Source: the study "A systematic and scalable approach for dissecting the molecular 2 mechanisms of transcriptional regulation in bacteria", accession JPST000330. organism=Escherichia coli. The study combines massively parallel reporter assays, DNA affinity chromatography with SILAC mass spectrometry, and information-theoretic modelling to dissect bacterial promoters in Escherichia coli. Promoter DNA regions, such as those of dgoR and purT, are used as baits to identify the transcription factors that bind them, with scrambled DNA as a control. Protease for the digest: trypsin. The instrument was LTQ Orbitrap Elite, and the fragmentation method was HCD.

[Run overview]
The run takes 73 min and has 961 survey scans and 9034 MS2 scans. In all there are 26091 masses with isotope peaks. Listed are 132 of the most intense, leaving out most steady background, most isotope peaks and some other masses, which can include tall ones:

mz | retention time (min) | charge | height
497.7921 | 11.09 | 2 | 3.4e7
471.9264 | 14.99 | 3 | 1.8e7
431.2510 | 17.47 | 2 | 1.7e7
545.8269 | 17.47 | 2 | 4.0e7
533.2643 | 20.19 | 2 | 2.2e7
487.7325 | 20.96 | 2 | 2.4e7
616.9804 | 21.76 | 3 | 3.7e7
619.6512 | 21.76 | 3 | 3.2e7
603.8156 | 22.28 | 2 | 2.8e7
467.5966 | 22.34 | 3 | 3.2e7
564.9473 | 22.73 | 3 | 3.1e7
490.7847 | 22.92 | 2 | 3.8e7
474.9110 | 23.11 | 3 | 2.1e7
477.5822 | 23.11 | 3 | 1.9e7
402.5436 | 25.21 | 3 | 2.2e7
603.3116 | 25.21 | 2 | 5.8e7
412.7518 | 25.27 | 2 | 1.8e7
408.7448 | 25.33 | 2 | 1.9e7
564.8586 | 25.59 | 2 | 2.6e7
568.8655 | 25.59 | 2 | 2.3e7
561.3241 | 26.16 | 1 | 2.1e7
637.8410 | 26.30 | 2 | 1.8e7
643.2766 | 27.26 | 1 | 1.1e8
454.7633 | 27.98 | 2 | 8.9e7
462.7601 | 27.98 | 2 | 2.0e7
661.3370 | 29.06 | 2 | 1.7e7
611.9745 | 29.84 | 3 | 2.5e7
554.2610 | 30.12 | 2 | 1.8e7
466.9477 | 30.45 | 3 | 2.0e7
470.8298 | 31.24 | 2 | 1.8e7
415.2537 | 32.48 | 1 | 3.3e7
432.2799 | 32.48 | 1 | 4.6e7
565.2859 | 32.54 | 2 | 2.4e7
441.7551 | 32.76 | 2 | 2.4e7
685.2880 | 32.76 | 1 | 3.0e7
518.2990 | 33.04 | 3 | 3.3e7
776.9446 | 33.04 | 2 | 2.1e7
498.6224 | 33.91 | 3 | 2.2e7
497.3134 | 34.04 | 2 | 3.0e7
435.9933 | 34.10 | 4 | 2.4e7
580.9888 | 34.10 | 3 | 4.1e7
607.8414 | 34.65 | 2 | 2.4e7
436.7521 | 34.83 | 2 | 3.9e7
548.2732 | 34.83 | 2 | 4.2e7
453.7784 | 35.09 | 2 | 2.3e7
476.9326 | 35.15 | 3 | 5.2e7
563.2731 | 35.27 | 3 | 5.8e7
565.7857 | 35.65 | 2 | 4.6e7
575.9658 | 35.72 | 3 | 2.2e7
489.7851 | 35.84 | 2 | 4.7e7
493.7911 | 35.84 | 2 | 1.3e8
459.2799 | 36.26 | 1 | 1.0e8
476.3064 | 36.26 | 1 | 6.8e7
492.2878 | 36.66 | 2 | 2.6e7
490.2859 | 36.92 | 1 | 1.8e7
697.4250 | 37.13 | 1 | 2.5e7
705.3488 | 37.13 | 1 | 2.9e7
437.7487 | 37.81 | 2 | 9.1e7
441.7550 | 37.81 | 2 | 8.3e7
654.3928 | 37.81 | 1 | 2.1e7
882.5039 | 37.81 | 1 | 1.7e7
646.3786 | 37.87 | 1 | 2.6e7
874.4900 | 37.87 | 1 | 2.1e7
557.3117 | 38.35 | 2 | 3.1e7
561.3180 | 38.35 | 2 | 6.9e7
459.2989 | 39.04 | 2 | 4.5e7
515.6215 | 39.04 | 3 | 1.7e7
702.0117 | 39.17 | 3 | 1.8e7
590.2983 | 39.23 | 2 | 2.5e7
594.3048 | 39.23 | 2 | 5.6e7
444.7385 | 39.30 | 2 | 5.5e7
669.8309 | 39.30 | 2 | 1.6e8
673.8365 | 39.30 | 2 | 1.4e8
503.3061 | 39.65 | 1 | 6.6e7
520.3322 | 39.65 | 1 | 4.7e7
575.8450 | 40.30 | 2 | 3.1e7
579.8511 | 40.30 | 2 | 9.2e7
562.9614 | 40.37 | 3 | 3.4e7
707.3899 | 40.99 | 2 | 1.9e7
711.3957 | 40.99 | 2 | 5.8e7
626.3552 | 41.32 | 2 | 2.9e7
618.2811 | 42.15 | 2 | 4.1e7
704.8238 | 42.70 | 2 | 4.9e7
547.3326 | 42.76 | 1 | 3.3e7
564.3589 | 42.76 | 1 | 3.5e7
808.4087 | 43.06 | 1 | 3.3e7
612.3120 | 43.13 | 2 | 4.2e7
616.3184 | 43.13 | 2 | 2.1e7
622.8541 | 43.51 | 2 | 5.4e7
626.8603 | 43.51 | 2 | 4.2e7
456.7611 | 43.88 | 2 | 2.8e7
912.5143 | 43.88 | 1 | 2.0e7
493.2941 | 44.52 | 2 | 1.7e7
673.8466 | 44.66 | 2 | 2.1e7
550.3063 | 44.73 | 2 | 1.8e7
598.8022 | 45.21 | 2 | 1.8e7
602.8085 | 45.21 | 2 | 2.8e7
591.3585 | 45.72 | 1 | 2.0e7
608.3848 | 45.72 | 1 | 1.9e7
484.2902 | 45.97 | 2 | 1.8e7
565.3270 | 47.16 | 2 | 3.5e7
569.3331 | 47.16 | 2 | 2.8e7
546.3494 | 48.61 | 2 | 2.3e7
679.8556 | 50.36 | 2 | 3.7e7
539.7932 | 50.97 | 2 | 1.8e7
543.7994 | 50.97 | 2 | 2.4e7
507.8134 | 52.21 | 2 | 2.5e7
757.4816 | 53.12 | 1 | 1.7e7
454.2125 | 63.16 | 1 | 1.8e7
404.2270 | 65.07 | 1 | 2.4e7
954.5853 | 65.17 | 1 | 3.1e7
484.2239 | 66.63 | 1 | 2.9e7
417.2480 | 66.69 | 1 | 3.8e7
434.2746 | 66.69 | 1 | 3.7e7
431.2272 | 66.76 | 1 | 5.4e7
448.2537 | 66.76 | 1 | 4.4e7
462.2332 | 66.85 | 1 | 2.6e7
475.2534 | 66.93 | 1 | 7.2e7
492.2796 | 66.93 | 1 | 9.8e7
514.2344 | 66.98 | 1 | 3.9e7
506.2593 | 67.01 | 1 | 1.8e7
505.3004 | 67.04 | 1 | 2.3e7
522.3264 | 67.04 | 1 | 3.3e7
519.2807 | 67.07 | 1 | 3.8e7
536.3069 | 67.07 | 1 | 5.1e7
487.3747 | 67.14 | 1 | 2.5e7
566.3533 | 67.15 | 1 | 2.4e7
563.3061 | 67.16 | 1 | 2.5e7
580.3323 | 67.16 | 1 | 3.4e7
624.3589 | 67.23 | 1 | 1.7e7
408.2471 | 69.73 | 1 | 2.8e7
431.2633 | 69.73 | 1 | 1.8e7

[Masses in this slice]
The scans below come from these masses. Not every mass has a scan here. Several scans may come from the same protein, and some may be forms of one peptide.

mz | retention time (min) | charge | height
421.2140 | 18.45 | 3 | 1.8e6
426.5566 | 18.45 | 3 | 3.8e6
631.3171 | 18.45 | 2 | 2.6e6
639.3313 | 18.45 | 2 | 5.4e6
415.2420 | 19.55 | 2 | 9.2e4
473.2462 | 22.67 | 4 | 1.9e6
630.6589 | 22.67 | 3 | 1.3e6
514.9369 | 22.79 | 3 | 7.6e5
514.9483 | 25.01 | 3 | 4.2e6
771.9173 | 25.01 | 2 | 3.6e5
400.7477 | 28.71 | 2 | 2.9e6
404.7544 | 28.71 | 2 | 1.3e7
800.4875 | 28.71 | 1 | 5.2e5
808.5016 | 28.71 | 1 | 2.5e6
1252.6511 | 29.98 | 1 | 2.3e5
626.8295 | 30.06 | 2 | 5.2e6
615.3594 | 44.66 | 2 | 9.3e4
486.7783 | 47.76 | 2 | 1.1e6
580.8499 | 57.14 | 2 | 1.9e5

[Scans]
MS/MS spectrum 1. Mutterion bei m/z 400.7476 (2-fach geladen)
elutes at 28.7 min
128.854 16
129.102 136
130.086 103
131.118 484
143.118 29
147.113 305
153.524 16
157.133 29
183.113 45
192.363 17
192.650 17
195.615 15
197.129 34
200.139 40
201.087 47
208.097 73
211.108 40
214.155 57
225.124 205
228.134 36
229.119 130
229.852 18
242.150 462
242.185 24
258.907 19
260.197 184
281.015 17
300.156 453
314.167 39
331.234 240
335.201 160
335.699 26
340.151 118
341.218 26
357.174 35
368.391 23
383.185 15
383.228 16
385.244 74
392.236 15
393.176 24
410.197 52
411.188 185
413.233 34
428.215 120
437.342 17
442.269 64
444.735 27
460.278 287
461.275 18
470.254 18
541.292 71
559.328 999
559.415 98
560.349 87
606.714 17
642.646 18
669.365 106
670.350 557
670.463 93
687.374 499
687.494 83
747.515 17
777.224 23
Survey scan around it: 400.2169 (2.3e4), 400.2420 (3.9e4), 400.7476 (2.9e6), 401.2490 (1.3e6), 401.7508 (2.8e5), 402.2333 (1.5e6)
Possible sequences:
* LQVEAIK (99%)
Peak labels:
y1: 147.113
y2: 260.197
y3: 331.234
y4: 460.278
b2: 242.150
b3: 341.218
b4: 470.254
b5: 541.292
y1-H2O: 129.102
y1-NH3: 130.086
y2-H2O: 242.185
y4-H2O: 442.269
y6-H2O++: 335.201
b2-NH3: 225.124
a2: 214.155
p-NH3++: 392.236
int QV-CO: 200.139
int EA: 201.087
int VE-H2O: 211.108
int QV: 228.134
int VE: 229.119
int VEA: 300.156
int EAI: 314.167
int QVE: 357.174
int VEAI: 413.233
int QVEA: 428.215
y6-H2O++ isotope: 335.699
y4 isotope: 461.275

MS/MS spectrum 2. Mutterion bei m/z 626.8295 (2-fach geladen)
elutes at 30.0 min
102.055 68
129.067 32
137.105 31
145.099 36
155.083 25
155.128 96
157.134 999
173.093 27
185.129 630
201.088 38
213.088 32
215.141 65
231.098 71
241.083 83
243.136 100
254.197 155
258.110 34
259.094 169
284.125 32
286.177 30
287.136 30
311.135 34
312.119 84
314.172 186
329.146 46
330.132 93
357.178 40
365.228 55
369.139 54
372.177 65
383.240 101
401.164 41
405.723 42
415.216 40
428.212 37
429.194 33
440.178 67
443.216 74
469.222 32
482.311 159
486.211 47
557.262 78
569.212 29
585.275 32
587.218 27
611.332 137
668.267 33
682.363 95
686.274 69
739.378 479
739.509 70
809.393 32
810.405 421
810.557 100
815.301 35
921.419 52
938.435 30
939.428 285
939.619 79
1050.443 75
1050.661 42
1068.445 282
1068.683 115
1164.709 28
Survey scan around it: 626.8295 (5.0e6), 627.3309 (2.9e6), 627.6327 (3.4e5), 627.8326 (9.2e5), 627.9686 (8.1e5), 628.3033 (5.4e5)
Possible sequences:
* ALEEAGAEVEVK[Label:13C(6)15N(2)] (99%)
Peak labels:
y1: 155.128
y2: 254.197
y3: 383.240
y4: 482.311
y8++: 405.723
b2: 185.129
b3: 314.172
b4: 443.216
y3-H2O: 365.228
a2: 157.134
a3: 286.177
a4: 415.216
int AG: 129.067
int EA-CO: 173.093
int EA: 201.088
int LE-CO: 215.141
int EE-CO: 231.098
int EE-H2O: 241.083
int LE: 243.136
int EAG: 258.110
int EE: 259.094
int EEA-H2O: 312.119
int EAGA: 329.146
int EEA: 330.132
int GAEV: 357.178
int LEE: 372.177
int AEVE: 429.194
imm E: 102.055

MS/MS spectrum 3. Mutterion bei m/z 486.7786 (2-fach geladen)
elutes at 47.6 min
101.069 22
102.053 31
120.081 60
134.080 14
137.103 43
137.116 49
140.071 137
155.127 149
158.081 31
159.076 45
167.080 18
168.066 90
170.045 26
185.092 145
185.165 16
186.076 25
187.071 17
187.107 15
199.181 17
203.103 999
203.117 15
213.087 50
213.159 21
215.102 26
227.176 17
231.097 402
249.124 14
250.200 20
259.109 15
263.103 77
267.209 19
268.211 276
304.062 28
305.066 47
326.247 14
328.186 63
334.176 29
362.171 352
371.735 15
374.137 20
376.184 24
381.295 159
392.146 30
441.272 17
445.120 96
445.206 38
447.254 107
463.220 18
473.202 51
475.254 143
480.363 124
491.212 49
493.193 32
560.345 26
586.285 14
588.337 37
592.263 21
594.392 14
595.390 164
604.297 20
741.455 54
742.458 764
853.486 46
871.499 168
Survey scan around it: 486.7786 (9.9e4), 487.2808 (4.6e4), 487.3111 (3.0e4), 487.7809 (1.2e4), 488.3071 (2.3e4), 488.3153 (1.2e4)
Possible sequences:
* TEFDVILK[Label:13C(6)15N(2)] (99%)
Peak labels:
y1: 155.127
y2: 268.211
y3: 381.295
y4: 480.363
y5: 595.390
y6: 742.458
y6++: 371.735
y7: 871.499
b2: 231.097
b4: 493.193
b5: 592.263
y1-H2O: 137.116
y2-H2O: 250.200
y7-H2O: 853.486
b2-H2O: 213.087
a2: 203.103
int VI-CO: 185.165
int DV-CO: 187.107
int IL-CO: 199.181
int VI: 213.159
int DV: 215.102
int IL: 227.176
int FD: 263.103
int VIL: 326.247
int DVI: 328.186
int FDV: 362.171
int EFD-H2O: 374.137
int EFD: 392.146
int DVIL: 441.272
int FDVI: 475.254
int EFDV: 491.212
imm E: 102.053
imm F: 120.081

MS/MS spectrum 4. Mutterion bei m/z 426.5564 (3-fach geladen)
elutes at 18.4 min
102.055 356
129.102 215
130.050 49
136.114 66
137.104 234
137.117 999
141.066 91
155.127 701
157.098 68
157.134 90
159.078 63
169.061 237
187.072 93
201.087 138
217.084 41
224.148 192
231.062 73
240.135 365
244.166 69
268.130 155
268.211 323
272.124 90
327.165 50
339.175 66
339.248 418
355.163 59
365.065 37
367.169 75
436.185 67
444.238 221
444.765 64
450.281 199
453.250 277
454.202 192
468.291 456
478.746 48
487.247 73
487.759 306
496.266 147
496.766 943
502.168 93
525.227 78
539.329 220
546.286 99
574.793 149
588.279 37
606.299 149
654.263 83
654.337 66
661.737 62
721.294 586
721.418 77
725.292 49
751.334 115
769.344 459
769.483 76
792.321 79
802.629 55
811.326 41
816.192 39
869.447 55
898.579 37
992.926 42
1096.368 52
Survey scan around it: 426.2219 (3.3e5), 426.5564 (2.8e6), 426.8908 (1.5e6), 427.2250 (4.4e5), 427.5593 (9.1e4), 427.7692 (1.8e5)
Possible sequences:
* EGVSK[Label:13C(6)15N(2)]DDAEALK[Label:13C(6)15N(2)] (99%)
Peak labels:
y1: 155.127
y2: 268.211
y3: 339.248
y4: 468.291
y5: 539.329
y8++: 453.250
y9++: 496.766
b2: 187.072
y1-H2O: 137.117
y4-H2O: 450.281
y9-H2O++: 487.759
b2-H2O: 169.061
b3-H2O: 268.130
b4-H2O: 355.163
b6-H2O: 606.299
a1: 102.055
a2: 159.078
int GV-CO: 129.102
int GV: 157.098
int AE: 201.087
int SK[Label:13C(6)15N(2)]: 224.148
int DD: 231.062
int AEA: 272.124
int SK[Label:13C(6)15N(2)]D: 339.175
int K[Label:13C(6)15N(2)]DD: 367.169
int SK[Label:13C(6)15N(2)]DD: 454.202

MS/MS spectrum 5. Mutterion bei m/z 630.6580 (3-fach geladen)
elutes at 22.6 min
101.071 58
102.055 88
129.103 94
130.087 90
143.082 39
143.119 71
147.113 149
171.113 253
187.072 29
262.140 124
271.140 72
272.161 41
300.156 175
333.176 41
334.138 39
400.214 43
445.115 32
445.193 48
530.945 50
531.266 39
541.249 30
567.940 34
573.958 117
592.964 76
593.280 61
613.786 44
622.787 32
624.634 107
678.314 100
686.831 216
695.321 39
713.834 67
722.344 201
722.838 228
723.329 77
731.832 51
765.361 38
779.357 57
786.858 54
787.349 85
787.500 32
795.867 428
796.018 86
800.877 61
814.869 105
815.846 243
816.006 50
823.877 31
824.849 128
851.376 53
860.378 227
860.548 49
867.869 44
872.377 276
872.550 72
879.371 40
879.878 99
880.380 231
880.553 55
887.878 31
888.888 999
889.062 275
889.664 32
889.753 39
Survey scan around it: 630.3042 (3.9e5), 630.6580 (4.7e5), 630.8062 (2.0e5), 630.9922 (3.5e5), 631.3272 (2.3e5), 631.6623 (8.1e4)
Possible sequences:
* LGEFAPTRTYRGHAADK (90%)
Peak labels:
y1: 147.113
y2: 262.140
y3: 333.176
y5++: 271.140
y14+++: 530.945
y15+++: 573.958
y16+++: 592.964
b2: 171.113
b3: 300.156
y1-H2O: 129.103
y1-NH3: 130.087
a2: 143.119
a3: 272.161
imm E: 102.055

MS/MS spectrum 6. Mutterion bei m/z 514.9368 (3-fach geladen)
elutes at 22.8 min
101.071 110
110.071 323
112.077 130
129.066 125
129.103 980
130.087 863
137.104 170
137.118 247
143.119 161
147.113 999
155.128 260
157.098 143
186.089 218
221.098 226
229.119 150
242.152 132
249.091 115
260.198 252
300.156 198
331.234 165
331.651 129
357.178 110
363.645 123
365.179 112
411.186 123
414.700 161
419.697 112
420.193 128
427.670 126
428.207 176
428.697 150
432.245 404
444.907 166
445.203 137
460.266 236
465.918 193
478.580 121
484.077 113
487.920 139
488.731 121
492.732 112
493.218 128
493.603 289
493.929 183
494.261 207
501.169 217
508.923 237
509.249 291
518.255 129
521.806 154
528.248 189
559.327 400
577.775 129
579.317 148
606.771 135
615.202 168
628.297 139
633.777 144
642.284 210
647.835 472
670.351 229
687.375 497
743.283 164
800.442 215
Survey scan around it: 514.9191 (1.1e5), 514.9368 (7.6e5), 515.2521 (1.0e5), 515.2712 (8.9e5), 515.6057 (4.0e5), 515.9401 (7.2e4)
Against scan 1, this peptide measures about 742.31 Da heavier. The peaks in common include that scan's y1, y2, y3 and y4.
Possible sequences:
* M[Oxidation]THDNKLQVEAIK (99%)
Peak labels:
y1: 147.113
y2: 260.198
y3: 331.234
y4: 460.266
y5: 559.327
y6: 687.375
y7: 800.442
y9++: 521.806
y10++: 579.317
y11++: 647.835
y12+++: 465.918
b2: 249.091
b4: 501.169
b5: 615.202
b6: 743.283
b7++: 428.697
b8++: 492.732
b10++: 606.771
b11++: 642.284
y1-H2O: 129.103
y1-NH3: 130.087
y6-NH3: 670.351
b6-NH3++: 363.645
b7-H2O++: 419.697
b7-NH3++: 420.193
b11-NH3++: 633.777
a2: 221.098
p-H2O+++: 508.923
p-NH3+++: 509.249
int QVEA: 428.207
imm Q: 101.071
imm H: 110.071

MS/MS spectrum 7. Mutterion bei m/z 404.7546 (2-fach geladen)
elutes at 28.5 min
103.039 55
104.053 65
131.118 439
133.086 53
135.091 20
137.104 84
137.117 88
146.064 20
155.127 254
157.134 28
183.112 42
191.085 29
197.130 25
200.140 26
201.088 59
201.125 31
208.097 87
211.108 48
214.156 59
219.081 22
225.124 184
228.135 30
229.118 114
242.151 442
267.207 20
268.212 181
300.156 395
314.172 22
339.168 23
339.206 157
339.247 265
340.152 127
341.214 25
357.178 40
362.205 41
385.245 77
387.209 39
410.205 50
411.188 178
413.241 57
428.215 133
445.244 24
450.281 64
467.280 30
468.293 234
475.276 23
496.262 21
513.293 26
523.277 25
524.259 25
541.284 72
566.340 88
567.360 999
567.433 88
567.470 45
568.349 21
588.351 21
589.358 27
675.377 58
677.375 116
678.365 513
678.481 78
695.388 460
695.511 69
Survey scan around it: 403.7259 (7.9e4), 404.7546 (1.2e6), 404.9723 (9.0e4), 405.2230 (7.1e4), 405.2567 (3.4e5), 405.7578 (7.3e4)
Against scan 1, this peptide measures about 8.01 Da heavier. Shared peaks include that scan's b2. Moved by the same mass: that scan's y1 to 155.127, y2 to 268.212, y3 to 339.247, y4 to 468.293.
Possible sequences:
* LQVEAIK[Label:13C(6)15N(2)] (99%)
Peak labels:
y1: 155.127
y2: 268.212
y3: 339.247
y4: 468.293
y5: 567.360
b2: 242.151
y1-H2O: 137.117
y4-H2O: 450.281
y6-H2O++: 339.206
b2-NH3: 225.124
a2: 214.156
int QV-CO: 200.140
int EA: 201.088
int VE-CO: 201.125
int VE-H2O: 211.108
int QV: 228.135
int VE: 229.118
int VEA: 300.156
int EAI: 314.172
int QVE-H2O: 339.168
int QVE: 357.178
int VEAI: 413.241
int QVEA: 428.215

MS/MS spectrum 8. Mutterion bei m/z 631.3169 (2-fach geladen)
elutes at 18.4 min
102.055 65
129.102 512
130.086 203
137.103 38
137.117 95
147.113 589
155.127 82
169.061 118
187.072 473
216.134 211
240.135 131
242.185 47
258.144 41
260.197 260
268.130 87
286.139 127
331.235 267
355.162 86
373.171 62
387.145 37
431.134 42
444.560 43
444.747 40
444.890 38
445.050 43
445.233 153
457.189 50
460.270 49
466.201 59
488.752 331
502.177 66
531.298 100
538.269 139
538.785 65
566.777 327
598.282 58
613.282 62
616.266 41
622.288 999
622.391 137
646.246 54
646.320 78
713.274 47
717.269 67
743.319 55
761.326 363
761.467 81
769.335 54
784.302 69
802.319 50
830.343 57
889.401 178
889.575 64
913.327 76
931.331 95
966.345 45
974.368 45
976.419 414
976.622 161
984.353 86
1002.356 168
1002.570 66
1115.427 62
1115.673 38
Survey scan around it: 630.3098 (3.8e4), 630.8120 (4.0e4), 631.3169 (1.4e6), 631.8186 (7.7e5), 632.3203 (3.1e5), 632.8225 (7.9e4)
Relative to scan 4, this peptide measures about 16.03 Da lighter. The peaks in common include that scan's b2. Shifted by that mass, divided by the ion's charge: scan 4's y8++ to 445.233, y9++ to 488.752.
Possible sequences:
* EGVSKDDAEALK (99%)
Peak labels:
y1: 147.113
y2: 260.197
y3: 331.235
y4: 460.270
y5: 531.298
y8++: 445.233
y9++: 488.752
y10++: 538.269
y11++: 566.777
b2: 187.072
b3: 286.139
b4: 373.171
b9++: 466.201
y1-H2O: 129.102
y1-NH3: 130.086
y2-H2O: 242.185
b2-H2O: 169.061
b3-H2O: 268.130
b4-H2O: 355.162
b6-H2O: 598.282
b9-H2O++: 457.189
a1: 102.055
a3: 258.144
int SK: 216.134
int DAEA: 387.145
int DDAE: 431.134

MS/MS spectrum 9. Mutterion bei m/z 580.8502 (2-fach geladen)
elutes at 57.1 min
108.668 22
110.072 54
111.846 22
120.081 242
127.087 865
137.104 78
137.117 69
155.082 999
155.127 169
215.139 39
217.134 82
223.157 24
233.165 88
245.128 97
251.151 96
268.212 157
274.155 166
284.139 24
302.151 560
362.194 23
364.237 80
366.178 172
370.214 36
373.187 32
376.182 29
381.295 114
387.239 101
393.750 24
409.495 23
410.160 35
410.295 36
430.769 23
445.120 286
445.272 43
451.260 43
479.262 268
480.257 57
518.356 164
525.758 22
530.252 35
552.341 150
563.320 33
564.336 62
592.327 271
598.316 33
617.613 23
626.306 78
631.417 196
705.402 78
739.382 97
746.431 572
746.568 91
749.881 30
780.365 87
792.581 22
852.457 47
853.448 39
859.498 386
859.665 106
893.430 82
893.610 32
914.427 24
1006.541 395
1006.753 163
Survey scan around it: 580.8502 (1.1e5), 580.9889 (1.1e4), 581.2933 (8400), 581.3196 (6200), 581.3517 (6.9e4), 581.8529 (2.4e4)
Possible sequences:
* GPFIDLHLLK[Label:13C(6)15N(2)] (99%)
Peak labels:
y1: 155.127
y2: 268.212
y3: 381.295
y4: 518.356
y9++: 552.341
b2: 155.082
b3: 302.151
y1-H2O: 137.117
b3-H2O: 284.139
a2: 127.087
a3: 274.155
int PF-CO: 217.134
int LH-CO: 223.157
int PF: 245.128
int LH: 251.151
int LHL: 364.237
int DLH: 366.178
int FID: 376.182
int IDLH: 479.262
imm H: 110.072
imm F: 120.081
int IDLH isotope: 480.257

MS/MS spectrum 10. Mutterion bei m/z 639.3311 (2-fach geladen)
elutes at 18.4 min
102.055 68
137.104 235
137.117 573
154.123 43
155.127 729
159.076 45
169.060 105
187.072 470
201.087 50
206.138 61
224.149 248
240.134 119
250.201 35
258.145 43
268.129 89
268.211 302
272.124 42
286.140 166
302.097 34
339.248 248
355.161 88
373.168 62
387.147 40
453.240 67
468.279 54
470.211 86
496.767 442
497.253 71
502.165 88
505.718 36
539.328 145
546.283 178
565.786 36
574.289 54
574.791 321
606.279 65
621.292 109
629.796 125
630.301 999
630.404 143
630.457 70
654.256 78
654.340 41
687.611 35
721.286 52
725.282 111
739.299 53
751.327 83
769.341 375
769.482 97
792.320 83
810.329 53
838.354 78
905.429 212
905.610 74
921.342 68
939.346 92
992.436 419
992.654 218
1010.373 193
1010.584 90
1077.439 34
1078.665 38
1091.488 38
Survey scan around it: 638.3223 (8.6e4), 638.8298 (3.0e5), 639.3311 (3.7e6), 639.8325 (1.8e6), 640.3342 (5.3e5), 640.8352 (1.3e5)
Same neutral mass as scan 4, at another charge and at about the same time. Shared peaks include that scan's b2, y1, y2, y3, y5 and y9++.
Possible sequences:
* EGVSK[Label:13C(6)15N(2)]DDAEALK[Label:13C(6)15N(2)] (99%)
Peak labels:
y1: 155.127
y2: 268.211
y3: 339.248
y5: 539.328
y9++: 496.767
b2: 187.072
b3: 286.140
b4: 373.168
b9++: 470.211
y1-H2O: 137.117
y2-H2O: 250.201
b2-H2O: 169.060
b3-H2O: 268.129
b4-H2O: 355.161
b10-H2O: 992.436
a1: 102.055
a2: 159.076
a3: 258.145
int AE: 201.087
int SK[Label:13C(6)15N(2)]-H2O: 206.138
int SK[Label:13C(6)15N(2)]: 224.149
int AEA: 272.124
int DDA: 302.097
int DAEA: 387.147

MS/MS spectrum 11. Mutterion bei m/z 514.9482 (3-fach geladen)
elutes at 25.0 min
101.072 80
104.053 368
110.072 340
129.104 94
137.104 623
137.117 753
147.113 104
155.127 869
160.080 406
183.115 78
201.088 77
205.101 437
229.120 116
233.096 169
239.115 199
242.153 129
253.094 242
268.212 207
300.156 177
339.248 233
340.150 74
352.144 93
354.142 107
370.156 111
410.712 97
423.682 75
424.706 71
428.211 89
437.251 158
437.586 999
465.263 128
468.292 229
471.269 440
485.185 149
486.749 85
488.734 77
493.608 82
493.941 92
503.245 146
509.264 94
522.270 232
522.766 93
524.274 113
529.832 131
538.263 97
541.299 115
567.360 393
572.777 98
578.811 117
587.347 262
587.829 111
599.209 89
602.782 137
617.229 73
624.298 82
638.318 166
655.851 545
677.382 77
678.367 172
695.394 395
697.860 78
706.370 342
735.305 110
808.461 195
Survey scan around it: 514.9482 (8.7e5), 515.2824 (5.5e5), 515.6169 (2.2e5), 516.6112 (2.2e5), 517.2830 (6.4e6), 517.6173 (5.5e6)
Compared with scan 7, this peptide measures about 734.33 Da heavier. Shared peaks include scan 7's y1, y2, y3, y4 and y5.
Possible sequences:
* MTHDNK[Label:13C(6)15N(2)]LQVEAIK[Label:13C(6)15N(2)] (99%)
Peak labels:
y1: 155.127
y2: 268.212
y3: 339.248
y4: 468.292
y5: 567.360
y9++: 529.832
y10++: 587.347
y11+++: 437.586
y12+++: 471.269
b2: 233.096
b3: 370.156
b4: 485.185
b5: 599.209
b7++: 424.706
b8++: 488.734
b9++: 538.263
b10++: 602.782
b11++: 638.318
y1-H2O: 137.117
b3-H2O: 352.144
a2: 205.101
p-NH3+++: 509.264
int EA: 201.088
int VE: 229.120
int TH: 239.115
int LQ: 242.153
int HD: 253.094
int VEA: 300.156
int THD: 354.142
int QVEA: 428.211
int HDNK[Label:13C(6)15N(2)]: 503.245
imm Q: 101.072
imm M: 104.053
imm H: 110.072

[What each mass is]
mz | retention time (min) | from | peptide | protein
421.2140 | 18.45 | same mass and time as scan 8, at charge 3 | EGVSKDDAEALK | rplL
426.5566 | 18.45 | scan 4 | EGVSK[Label:13C(6)15N(2)]DDAEALK[Label:13C(6)15N(2)] | rplL
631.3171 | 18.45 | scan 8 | EGVSKDDAEALK | rplL
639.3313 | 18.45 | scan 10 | EGVSK[Label:13C(6)15N(2)]DDAEALK[Label:13C(6)15N(2)] | rplL
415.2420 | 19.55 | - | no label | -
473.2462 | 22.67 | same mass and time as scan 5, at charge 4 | LGEFAPTRTYRGHAADK | rpsS
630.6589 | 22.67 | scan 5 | LGEFAPTRTYRGHAADK | rpsS
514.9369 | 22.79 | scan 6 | M[Oxidation]THDNKLQVEAIK | pyrI
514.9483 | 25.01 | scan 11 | MTHDNK[Label:13C(6)15N(2)]LQVEAIK[Label:13C(6)15N(2)] | pyrI
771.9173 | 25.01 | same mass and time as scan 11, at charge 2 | MTHDNK[Label:13C(6)15N(2)]LQVEAIK[Label:13C(6)15N(2)] | pyrI
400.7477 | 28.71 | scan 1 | LQVEAIK | pyrI
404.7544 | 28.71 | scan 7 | LQVEAIK[Label:13C(6)15N(2)] | pyrI
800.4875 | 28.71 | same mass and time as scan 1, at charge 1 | LQVEAIK | pyrI
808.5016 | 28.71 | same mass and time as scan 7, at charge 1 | LQVEAIK[Label:13C(6)15N(2)] | pyrI
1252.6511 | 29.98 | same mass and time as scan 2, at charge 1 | ALEEAGAEVEVK[Label:13C(6)15N(2)] | rplL
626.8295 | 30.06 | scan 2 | ALEEAGAEVEVK[Label:13C(6)15N(2)] | rplL
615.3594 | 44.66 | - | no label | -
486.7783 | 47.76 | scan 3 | TEFDVILK[Label:13C(6)15N(2)] | rplL
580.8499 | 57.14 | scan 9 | GPFIDLHLLK[Label:13C(6)15N(2)] | rpsS

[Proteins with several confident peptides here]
- Scans 1, 6, 7 and 11: 2 peptides of Aspartate carbamoyltransferase regulatory chain (pyrI, P0A7F5). These scans cover residues 1-13 of its 153 residues.
- Scans 2, 3, 4, 8 and 10: 3 peptides of Large ribosomal subunit protein bL12 (rplL, P0A7K4). These scans cover residues 53-60, 97-108 and 110-121 of its 121 residues.
- Scans 5 and 9: 2 peptides of Small ribosomal subunit protein uS19 (rpsS, P0A7U5). These scans cover residues 8-17 and 71-87 of its 92 residues.